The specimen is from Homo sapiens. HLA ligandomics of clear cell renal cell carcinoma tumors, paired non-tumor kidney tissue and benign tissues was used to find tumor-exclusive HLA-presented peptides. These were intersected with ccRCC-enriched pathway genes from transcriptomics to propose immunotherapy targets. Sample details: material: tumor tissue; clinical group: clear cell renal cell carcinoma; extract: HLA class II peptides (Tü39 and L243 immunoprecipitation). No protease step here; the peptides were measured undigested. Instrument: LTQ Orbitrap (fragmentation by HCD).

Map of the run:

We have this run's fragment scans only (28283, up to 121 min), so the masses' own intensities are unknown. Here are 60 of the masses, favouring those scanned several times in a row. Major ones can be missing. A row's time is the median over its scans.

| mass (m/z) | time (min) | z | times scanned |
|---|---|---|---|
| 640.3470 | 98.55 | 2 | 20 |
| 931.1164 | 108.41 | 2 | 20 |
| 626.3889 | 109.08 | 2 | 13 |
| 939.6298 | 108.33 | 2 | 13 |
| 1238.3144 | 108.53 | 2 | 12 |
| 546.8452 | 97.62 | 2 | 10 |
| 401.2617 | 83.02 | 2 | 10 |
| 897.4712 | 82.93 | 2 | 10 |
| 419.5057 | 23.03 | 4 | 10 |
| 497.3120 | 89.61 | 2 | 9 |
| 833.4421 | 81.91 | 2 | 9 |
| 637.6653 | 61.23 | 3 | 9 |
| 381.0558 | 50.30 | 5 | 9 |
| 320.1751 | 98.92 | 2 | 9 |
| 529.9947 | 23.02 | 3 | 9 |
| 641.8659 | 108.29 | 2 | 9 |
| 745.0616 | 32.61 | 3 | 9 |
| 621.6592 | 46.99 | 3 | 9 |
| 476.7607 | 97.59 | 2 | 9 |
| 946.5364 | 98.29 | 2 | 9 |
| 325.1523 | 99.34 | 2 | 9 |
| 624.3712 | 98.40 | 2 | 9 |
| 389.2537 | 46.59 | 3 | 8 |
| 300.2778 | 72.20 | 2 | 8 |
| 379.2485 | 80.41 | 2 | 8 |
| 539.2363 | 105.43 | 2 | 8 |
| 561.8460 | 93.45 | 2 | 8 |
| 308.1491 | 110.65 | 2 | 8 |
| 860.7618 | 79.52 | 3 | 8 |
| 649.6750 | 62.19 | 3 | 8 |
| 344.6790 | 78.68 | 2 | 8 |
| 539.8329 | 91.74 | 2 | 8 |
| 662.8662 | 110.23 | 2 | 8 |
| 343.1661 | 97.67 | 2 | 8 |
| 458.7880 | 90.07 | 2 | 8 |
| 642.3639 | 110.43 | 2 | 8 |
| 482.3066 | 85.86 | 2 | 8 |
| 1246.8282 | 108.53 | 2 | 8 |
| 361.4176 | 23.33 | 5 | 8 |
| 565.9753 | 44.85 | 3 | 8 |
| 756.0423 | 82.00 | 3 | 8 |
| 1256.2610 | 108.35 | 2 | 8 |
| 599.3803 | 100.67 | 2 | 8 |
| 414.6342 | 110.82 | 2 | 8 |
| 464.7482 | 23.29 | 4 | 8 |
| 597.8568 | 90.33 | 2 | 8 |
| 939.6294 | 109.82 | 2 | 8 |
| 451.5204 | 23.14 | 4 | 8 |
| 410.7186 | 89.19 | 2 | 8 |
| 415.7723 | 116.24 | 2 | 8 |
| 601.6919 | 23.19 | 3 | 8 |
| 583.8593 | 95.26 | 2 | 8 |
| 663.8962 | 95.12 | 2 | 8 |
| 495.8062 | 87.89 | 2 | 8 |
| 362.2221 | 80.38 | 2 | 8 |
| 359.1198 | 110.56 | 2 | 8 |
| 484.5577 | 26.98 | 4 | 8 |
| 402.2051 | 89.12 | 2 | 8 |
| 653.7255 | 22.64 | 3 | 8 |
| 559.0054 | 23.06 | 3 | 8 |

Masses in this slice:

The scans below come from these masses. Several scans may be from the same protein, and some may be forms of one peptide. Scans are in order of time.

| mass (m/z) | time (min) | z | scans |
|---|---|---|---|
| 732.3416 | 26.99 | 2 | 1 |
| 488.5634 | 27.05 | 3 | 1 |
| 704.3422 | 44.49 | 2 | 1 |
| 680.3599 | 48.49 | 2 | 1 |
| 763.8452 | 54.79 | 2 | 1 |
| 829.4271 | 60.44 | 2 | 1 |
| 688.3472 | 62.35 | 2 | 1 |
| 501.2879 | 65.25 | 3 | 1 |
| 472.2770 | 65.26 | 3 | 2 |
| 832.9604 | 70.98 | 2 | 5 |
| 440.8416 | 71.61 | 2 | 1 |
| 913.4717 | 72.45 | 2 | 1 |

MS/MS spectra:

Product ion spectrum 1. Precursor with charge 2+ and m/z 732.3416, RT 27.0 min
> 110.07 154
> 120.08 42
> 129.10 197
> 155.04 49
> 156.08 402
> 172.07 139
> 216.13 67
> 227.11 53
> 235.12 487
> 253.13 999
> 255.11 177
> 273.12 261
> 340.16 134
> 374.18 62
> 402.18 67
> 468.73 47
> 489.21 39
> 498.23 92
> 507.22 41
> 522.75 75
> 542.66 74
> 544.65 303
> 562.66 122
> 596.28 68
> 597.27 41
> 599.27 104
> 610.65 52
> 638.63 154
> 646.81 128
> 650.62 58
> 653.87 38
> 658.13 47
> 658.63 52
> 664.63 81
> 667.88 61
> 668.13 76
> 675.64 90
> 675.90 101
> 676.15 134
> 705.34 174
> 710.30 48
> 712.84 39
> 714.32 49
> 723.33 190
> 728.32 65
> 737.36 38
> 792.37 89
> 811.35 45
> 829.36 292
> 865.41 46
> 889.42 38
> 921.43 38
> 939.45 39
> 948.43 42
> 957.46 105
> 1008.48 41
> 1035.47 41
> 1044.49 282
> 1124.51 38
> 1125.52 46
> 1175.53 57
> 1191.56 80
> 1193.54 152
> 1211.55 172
Fragment assignments: 156.08 -> y(1) +H, 253.13 -> y(2) +P, 340.16 -> y(3) +S, 498.23 -> y(5) +SA, 599.27 -> y(6) +T, 728.32 -> y(7) +E, 829.36 -> y(8) +T, 957.46 -> y(9) +K, 1044.49 -> y(10) +S, 522.75 -> y(10)(2+), 1191.56 -> y(11) +F, 596.28 -> y(11)(2+), 646.81 -> y(12)(2+) +T, 172.07 -> b(2) +GN, 273.12 -> b(3) +T, 507.22 -> b(5) +FS, 865.41 -> b(8) +KTE, 1124.51 -> b(11) +TSA, 1211.55 -> b(12) +S, 235.12 -> y(2)-H2O, 710.30 -> y(7)-H2O, 811.35 -> y(8)-H2O, 939.45 -> y(9)-H2O, 155.04 -> b(2)-NH3, 255.11 -> b(3)-H2O, 402.18 -> b(4)-H2O, 489.21 -> b(5)-H2O, 948.43 -> b(9)-H2O, 1035.47 -> b(10)-H2O, 1193.54 -> b(12)-H2O, 597.27 -> b(12)-H2O(2+), 723.33 -> parent-H2O(2+), 216.13 -> SK internal, 110.07 -> Imm-H, 120.08 -> Imm-F
Call: GNTFSKTETSASPH
Posterior probability: 99%
Runners-up: none close

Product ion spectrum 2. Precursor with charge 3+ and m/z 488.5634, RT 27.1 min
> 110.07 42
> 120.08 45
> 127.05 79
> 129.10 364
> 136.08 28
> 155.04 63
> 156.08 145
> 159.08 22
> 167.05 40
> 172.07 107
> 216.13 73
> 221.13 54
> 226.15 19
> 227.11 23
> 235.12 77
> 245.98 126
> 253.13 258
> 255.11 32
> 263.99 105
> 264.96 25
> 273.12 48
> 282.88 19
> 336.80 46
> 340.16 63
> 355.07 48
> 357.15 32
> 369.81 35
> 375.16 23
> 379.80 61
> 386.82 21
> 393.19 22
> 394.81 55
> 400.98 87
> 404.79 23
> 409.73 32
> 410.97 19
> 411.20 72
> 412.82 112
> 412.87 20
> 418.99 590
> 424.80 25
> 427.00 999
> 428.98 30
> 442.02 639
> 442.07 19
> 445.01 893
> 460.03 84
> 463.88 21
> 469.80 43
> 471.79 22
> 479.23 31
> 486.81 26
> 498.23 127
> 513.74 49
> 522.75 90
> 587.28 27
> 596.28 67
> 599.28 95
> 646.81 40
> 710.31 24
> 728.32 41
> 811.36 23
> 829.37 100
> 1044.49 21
The same neutral mass as scan 1, in a different charge state and at about the same time. Shared peaks include scan 1's y(5), y(6), y(7), y(8), y(10), y(10)(2+), y(11)(2+) and y(12)(2+).
Fragment assignments: 156.08 -> y(1) +H, 253.13 -> y(2) +P, 340.16 -> y(3) +S, 411.20 -> y(4) +A, 498.23 -> y(5) +S, 599.28 -> y(6) +T, 728.32 -> y(7) +E, 829.37 -> y(8) +T, 479.23 -> y(9)(2+) +K, 1044.49 -> y(10) +S, 522.75 -> y(10)(2+), 596.28 -> y(11)(2+) +F, 646.81 -> y(12)(2+) +T, 172.07 -> b(2) +GN, 273.12 -> b(3) +T, 235.12 -> y(2)-H2O, 393.19 -> y(4)-H2O, 710.31 -> y(7)-H2O, 811.36 -> y(8)-H2O, 513.74 -> y(10)-H2O(2+), 587.28 -> y(11)-H2O(2+), 155.04 -> b(2)-NH3, 255.11 -> b(3)-H2O, 110.07 -> Imm-H, 120.08 -> Imm-F
Call: GNTFSKTETSASPH
Posterior probability: 99%
Runners-up: none close

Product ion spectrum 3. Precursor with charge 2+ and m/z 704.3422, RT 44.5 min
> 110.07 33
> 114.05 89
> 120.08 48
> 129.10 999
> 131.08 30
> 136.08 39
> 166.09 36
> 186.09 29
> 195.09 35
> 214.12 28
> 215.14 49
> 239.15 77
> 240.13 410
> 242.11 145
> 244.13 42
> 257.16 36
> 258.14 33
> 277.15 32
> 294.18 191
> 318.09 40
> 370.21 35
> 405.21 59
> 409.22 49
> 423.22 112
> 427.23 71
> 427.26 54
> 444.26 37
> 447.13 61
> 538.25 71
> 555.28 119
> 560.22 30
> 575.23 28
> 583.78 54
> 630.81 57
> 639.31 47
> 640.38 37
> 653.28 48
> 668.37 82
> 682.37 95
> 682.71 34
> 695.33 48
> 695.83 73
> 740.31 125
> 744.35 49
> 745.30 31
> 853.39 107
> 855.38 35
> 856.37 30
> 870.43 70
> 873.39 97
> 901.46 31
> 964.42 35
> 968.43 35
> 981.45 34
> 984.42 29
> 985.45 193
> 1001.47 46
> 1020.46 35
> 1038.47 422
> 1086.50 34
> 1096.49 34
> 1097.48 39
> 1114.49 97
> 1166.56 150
Fragment assignments: 166.09 -> y(1) +F, 294.18 -> y(2) +K, 423.22 -> y(3) +E, 538.25 -> y(4) +D, 653.28 -> y(5) +D, 740.31 -> y(6) +S, 853.39 -> y(7) +L, 981.45 -> y(8) +Q, 1038.47 -> y(9) +G, 1166.56 -> y(10) +K, 583.78 -> y(10)(2+), 114.05 -> b(1) +(ac)-A, 242.11 -> b(2) +Q, 370.21 -> b(3) +K, 427.23 -> b(4) +G, 555.28 -> b(5) +Q, 668.37 -> b(6) +L, 870.43 -> b(8) +SD, 985.45 -> b(9) +D, 1114.49 -> b(10) +E, 277.15 -> y(2)-NH3, 405.21 -> y(3)-H2O, 964.42 -> y(8)-NH3, 1020.46 -> y(9)-H2O, 409.22 -> b(4)-H2O, 968.43 -> b(9)-NH3, 1096.49 -> b(10)-H2O, 214.12 -> a(2), 640.38 -> a(6), 1086.50 -> a(10), 695.33 -> parent-H2O(2+), 695.83 -> parent-NH3(2+), 186.09 -> GQ internal, 240.13 -> EK-H2O internal, 257.16 -> QK internal, 258.14 -> EK internal, 318.09 -> SDD internal, 427.26 -> KGQL internal, 447.13 -> SDDE internal, 120.08 -> Imm-F
Call: (ac)-AQKGQLSDDEKF
Posterior probability: 99%
Runners-up: none close

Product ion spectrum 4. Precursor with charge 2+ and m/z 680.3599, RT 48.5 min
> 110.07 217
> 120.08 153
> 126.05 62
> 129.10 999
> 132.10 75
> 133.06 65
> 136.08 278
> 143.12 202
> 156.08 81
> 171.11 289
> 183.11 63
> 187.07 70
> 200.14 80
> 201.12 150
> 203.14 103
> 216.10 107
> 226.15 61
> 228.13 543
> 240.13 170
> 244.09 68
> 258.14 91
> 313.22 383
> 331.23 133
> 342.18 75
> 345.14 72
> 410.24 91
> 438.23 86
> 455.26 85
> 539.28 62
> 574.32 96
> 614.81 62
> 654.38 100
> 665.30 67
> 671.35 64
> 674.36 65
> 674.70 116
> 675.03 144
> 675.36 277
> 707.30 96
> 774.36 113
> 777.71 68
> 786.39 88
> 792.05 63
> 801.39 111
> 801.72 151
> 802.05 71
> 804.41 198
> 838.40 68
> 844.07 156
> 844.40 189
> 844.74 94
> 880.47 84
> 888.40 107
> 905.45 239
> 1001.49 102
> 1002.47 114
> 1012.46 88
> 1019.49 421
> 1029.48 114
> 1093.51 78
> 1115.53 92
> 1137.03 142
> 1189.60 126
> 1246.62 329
Fragment assignments: 132.10 -> y(1) +L, 203.14 -> y(2) +A, 331.23 -> y(3) +K, 574.32 -> y(5) +NE, 675.36 -> y(6) +T, 804.41 -> y(7) +E, 905.45 -> y(8) +T, 1019.49 -> y(9) +N, 1189.60 -> y(11) +GL, 1246.62 -> y(12) +G, 171.11 -> b(2) +IG, 228.13 -> b(3) +G, 455.26 -> b(5) +LN, 786.39 -> b(8) +TET, 1029.48 -> b(10) +NE, 614.81 -> b(12)(2+) +KA, 313.22 -> y(3)-H2O, 1001.49 -> y(9)-H2O, 1002.47 -> y(9)-NH3, 438.23 -> b(5)-NH3, 539.28 -> b(6)-NH3, 1012.46 -> b(10)-NH3, 143.12 -> a(2), 200.14 -> a(3), 671.35 -> parent-H2O(2+), 216.10 -> NT internal, 240.13 -> EK-H2O internal, 244.09 -> NE internal, 258.14 -> EK internal, 342.18 -> GGLN internal, 345.14 -> NTE internal
Call: IGGLNTETNEKAL
Posterior probability: 99%
Runners-up: none close

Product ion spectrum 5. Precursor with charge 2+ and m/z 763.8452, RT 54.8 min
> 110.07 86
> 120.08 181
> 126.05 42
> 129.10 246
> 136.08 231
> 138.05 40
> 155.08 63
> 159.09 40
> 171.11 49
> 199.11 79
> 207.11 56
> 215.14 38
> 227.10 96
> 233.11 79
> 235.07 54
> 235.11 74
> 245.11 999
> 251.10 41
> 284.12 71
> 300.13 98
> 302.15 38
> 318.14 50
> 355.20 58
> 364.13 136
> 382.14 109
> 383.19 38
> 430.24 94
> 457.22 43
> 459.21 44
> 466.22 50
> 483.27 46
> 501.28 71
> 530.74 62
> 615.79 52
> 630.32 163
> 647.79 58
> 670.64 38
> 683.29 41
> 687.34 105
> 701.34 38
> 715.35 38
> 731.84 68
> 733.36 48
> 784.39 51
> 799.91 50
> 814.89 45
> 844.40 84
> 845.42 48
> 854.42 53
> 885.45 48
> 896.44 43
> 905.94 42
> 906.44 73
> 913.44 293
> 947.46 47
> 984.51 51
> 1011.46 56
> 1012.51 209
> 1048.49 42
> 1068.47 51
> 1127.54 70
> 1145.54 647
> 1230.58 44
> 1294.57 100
Fragment assignments: 233.11 -> y(2) +VD, 459.21 -> y(4) +PE, 844.40 -> y(8), 1048.49 -> y(10) +GF, 1145.54 -> y(11) +P, 235.11 -> b(2) +FS, 382.14 -> b(3) +M(ox), 683.29 -> b(6) +PGF, 1011.46 -> b(9) +KAE, 1068.47 -> b(10) +G, 1294.57 -> b(12) +PE, 647.79 -> b(12)(2+), 1127.54 -> y(11)-H2O, 318.14 -> b(3)-CH4SO, 364.13 -> b(3)-H2O, 947.46 -> b(9)-CH4SO, 207.11 -> a(2), 731.84 -> parent-CH4SO(2+), 284.12 -> EGP internal, 302.15 -> PGF internal, 383.19 -> GPEV internal, 430.24 -> PGFK internal, 501.28 -> PGFKA internal, 630.32 -> PGFKAE internal, 120.08 -> Imm-F
Call: FSM(ox)PGFKAEGPEVD
Posterior probability: 99%
Runners-up: none close

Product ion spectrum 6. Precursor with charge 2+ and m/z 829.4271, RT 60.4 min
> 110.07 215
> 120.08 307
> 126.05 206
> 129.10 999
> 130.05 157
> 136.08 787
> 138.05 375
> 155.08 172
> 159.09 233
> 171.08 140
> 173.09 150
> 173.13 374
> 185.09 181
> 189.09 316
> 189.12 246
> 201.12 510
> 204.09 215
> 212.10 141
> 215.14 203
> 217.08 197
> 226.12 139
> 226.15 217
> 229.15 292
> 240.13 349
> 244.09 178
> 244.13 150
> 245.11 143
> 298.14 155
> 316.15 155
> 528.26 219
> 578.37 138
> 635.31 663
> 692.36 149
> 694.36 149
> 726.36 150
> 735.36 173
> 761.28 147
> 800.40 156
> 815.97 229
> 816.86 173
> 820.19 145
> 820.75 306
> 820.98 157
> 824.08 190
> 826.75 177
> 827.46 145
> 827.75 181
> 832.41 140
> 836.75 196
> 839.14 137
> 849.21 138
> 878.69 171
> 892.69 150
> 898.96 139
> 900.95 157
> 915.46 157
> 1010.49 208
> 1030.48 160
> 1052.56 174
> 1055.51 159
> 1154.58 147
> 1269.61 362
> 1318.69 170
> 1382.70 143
Fragment assignments: 189.12 -> y(2) +LG, 240.13 -> b(2) +(pyro)-QK, 578.37 -> b(5) +PKI, 1055.51 -> b(9), 528.26 -> b(9)(2+), 1154.58 -> b(10) +V, 1269.61 -> b(11) +D, 635.31 -> b(11)(2+), 1382.70 -> b(12) +L, 735.36 -> b(13)(2+) +S, 1318.69 -> b(12)-CH4SO, 726.36 -> b(13)-H2O(2+)
Call: (pyro)-QKPKISM(ox)QDVDLSLG
Posterior probability: 99%
Runners-up: none close

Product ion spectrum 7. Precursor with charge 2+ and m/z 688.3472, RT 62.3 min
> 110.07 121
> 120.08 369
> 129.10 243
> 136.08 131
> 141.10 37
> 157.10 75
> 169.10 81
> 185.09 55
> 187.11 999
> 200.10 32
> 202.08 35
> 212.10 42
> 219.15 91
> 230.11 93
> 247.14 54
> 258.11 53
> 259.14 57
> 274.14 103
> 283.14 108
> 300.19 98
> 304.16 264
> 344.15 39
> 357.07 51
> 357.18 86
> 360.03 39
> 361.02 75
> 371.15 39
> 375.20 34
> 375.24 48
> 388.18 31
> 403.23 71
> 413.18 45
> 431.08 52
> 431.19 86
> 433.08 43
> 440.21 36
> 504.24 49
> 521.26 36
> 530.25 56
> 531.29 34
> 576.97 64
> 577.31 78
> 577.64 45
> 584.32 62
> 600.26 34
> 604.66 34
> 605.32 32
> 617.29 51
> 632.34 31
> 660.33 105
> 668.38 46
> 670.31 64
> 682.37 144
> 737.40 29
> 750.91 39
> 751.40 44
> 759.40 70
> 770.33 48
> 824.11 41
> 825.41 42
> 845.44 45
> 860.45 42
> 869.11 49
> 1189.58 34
Fragment assignments: 187.11 -> y(2) +PA, 274.14 -> y(3) +S, 388.18 -> y(4) +N, 617.29 -> y(6) +TQ, 157.10 -> b(2) +GV, 304.16 -> b(3) +F, 403.23 -> b(4) +V, 531.29 -> b(5) +Q, 660.33 -> b(6) +E, 759.40 -> b(7) +V, 860.45 -> b(8) +T, 1189.58 -> b(11) +QNS, 169.10 -> y(2)-H2O, 371.15 -> y(4)-NH3, 600.26 -> y(6)-NH3, 129.10 -> a(2), 375.24 -> a(4), 185.09 -> SP internal, 202.08 -> NS internal, 212.10 -> TQ-H2O internal, 219.15 -> VF-CO internal, 230.11 -> TQ internal, 247.14 -> VF internal, 258.11 -> QE internal, 344.15 -> TQN internal, 357.18 -> VQE internal, 375.20 -> FVQ internal, 431.19 -> TQNS internal, 504.24 -> FVQE internal, 120.08 -> Imm-F
Call: GVFVQEVTQNSPA
Posterior probability: 99%
Runners-up: none close

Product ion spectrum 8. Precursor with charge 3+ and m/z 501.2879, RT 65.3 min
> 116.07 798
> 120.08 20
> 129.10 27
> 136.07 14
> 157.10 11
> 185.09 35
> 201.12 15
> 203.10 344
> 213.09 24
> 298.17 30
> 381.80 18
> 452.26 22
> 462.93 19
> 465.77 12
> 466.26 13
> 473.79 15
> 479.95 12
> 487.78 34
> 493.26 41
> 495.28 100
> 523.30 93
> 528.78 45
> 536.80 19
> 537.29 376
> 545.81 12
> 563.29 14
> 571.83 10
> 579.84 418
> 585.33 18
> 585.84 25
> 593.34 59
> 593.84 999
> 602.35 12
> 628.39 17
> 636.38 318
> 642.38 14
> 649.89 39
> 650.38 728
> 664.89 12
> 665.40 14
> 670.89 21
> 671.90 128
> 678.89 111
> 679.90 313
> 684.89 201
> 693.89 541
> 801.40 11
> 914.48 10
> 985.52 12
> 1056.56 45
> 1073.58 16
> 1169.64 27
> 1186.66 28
Fragment assignments: 116.07 -> y(1) +P, 203.10 -> y(2) +S, 466.26 -> b(8)(2+), 1073.58 -> b(10) +AA, 537.29 -> b(10)(2+), 1186.66 -> b(11) +L, 593.84 -> b(11)(2+), 650.38 -> b(12)(2+) +L, 693.89 -> b(13)(2+) +S, 185.09 -> y(2)-H2O, 298.17 -> y(3)-H2O, 670.89 -> y(12)-NH3(2+), 801.40 -> b(7)-NH3, 914.48 -> b(8)-NH3, 985.52 -> b(9)-NH3, 493.26 -> b(9)-NH3(2+), 1056.56 -> b(10)-NH3, 528.78 -> b(10)-NH3(2+), 1169.64 -> b(11)-NH3, 585.33 -> b(11)-NH3(2+), 684.89 -> b(13)-H2O(2+), 495.28 -> parent-H2O(3+), 201.12 -> LS internal, 136.07 -> Imm-Y
Call: SGPRRYTIAALLSP
Posterior probability: 90%
Runners-up: none close

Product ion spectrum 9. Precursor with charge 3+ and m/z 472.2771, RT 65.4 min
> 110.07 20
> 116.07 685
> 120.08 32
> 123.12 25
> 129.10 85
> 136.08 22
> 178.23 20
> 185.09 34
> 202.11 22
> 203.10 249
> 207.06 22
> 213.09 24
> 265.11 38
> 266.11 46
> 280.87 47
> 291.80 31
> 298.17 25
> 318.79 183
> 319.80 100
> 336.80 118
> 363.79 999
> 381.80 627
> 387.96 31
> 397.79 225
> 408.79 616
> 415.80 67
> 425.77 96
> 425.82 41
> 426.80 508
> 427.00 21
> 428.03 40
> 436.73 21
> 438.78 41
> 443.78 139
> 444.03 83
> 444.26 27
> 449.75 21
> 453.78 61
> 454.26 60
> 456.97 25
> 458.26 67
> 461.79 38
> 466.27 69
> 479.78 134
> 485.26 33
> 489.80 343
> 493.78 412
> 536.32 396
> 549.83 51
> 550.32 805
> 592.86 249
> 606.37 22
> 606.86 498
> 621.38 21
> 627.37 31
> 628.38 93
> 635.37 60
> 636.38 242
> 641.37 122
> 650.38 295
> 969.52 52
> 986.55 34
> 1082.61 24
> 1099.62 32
Compared with scan 8, this peptide measures about 87.03 Da lighter. Shared peaks include that scan's y(1) and y(2). Shifted by that mass, divided by the ion's charge: scan 8's b(10) to 986.55 (b(9) here), b(10)(2+) to 493.78 (b(9)(2+) here), b(11) to 1099.62 (b(10) here), b(11)(2+) to 550.32 (b(10)(2+) here), b(12)(2+) to 606.86 (b(11)(2+) here).
Fragment assignments: 116.07 -> y(1) +P, 203.10 -> y(2) +S, 458.26 -> b(8)(2+), 986.55 -> b(9) +A, 493.78 -> b(9)(2+), 1099.62 -> b(10) +L, 550.32 -> b(10)(2+), 606.86 -> b(11)(2+) +L, 650.38 -> b(12)(2+) +S, 185.09 -> y(2)-H2O, 298.17 -> y(3)-H2O, 449.75 -> b(8)-NH3(2+), 969.52 -> b(9)-NH3, 485.26 -> b(9)-NH3(2+), 1082.61 -> b(10)-NH3, 641.37 -> b(12)-H2O(2+), 466.27 -> parent-H2O(3+), 136.08 -> Imm-Y
Call: GPRRYTIAALLSP
Posterior probability: 90%
Runners-up: none close

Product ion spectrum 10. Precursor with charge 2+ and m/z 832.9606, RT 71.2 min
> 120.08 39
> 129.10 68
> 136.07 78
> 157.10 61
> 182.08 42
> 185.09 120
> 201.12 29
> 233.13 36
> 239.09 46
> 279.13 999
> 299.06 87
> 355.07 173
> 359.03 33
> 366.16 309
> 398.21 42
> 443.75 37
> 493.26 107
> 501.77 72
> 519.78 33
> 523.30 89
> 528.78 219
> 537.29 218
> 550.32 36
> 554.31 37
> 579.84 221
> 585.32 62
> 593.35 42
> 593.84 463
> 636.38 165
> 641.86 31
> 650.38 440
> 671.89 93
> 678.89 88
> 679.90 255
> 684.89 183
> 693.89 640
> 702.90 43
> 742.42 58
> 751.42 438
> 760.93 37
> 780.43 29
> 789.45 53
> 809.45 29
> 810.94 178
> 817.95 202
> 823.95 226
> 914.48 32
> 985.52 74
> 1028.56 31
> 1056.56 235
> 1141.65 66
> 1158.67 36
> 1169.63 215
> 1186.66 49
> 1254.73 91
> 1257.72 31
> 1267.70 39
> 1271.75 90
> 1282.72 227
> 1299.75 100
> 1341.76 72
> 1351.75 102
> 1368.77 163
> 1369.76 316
Against scan 8, the neutral mass is about 163.06 Da heavier. The peaks in common include that scan's b(10)(2+), b(11), b(11)(2+), b(12)(2+) and b(13)(2+). Moved by the same mass: that scan's y(1) to 279.13 (y(2) here), y(2) to 366.16 (y(3) here).
Fragment assignments: 182.08 -> y(1) +Y, 279.13 -> y(2) +P, 366.16 -> y(3) +S, 1267.70 -> y(11), 760.93 -> y(13)(2+) +PR, 789.45 -> y(14)(2+) +G, 398.21 -> b(4), 554.31 -> b(5) +R, 501.77 -> b(9)(2+), 537.29 -> b(10)(2+) +A, 1186.66 -> b(11) +L, 593.84 -> b(11)(2+), 1299.75 -> b(12) +L, 650.38 -> b(12)(2+), 693.89 -> b(13)(2+) +S, 742.42 -> b(14)(2+) +P, 780.43 -> y(14)-H2O(2+), 914.48 -> b(8)-NH3, 985.52 -> b(9)-NH3, 493.26 -> b(9)-NH3(2+), 1056.56 -> b(10)-NH3, 528.78 -> b(10)-NH3(2+), 1169.63 -> b(11)-NH3, 585.32 -> b(11)-NH3(2+), 1282.72 -> b(12)-NH3, 641.86 -> b(12)-NH3(2+), 1368.77 -> b(13)-H2O, 1369.76 -> b(13)-NH3, 684.89 -> b(13)-H2O(2+), 1158.67 -> a(11), 1271.75 -> a(12), 823.95 -> parent-H2O(2+), 157.10 -> SP-CO internal, 185.09 -> SP internal, 201.12 -> LS internal, 136.07 -> Imm-Y
Call: SGPRRYTIAALLSPY
Posterior probability: 99%
Runners-up: none close

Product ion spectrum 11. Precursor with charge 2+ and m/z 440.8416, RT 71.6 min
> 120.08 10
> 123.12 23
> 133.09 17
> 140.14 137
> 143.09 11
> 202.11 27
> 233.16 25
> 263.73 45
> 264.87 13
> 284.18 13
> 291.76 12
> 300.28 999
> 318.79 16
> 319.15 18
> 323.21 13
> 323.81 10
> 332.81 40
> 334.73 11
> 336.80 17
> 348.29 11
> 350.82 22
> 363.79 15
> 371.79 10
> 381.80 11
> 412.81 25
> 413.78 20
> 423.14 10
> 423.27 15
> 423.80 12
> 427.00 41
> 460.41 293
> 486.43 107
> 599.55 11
Fragment assignments: no ion series assigned
Call: unidentified

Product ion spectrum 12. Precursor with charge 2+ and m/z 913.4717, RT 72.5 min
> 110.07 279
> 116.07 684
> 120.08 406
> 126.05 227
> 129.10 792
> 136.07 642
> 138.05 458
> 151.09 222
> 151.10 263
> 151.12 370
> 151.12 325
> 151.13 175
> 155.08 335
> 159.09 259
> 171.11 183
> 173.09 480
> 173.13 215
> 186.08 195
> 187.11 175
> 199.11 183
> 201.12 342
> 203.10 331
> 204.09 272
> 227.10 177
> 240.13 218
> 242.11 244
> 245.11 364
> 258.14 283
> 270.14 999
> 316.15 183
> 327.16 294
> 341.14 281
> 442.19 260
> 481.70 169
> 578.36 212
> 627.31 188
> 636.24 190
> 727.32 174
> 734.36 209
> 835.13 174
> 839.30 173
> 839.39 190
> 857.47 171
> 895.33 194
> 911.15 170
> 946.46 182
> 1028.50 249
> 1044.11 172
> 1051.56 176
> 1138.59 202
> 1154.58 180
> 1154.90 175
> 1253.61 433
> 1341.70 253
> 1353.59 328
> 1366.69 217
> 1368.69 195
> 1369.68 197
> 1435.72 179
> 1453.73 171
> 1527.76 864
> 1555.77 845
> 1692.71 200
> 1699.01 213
Fragment assignments: 116.07 -> y(1) +P, 203.10 -> y(2) +S, 240.13 -> b(2) +(pyro)-QK, 578.36 -> b(5) +PKI, 1138.59 -> b(10), 1253.61 -> b(11) +D, 627.31 -> b(11)(2+), 1366.69 -> b(12) +L, 1453.73 -> b(13) +S, 242.11 -> y(3)-H2O, 1435.72 -> b(13)-H2O
Call: (pyro)-QKPKISMQDVDLSLGSP
Posterior probability: 99%
Runners-up: none close

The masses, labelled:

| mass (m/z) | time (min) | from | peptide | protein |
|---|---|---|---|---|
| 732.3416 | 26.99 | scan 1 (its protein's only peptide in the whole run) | GNTFSKTETSASPH | HCK (rests on one peptide) |
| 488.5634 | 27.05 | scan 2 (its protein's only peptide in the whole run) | GNTFSKTETSASPH | HCK (rests on one peptide) |
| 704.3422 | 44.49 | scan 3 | (ac)-AQKGQLSDDEKF | MYH11 |
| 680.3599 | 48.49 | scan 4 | IGGLNTETNEKAL | RBMX (or a close relative) |
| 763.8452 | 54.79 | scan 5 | FSM(ox)PGFKAEGPEVD | AHNAK |
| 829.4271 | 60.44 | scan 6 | (pyro)-QKPKISM(ox)QDVDLSLG | AHNAK |
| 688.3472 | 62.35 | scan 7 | GVFVQEVTQNSPA | AHNAK |
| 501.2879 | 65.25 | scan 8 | SGPRRYTIAALLSP | TTR |
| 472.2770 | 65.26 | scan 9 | GPRRYTIAALLSP | TTR |
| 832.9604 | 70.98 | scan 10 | SGPRRYTIAALLSPY | TTR |
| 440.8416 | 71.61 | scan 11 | unassigned | - |
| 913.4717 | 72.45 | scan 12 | (pyro)-QKPKISMQDVDLSLGSP | AHNAK |

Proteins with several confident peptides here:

- Scans 5, 6, 7 and 12: 4 peptides of Neuroblast differentiation-associated protein AHNAK (AHNAK, Q09666). These scans cover residues 31-43, 496-512 and 885-898 of its 5890 residues.
- Scans 8, 9 and 10: 3 peptides of Transthyretin (TTR, P02766). These scans cover residues 120-134 of its 147 residues.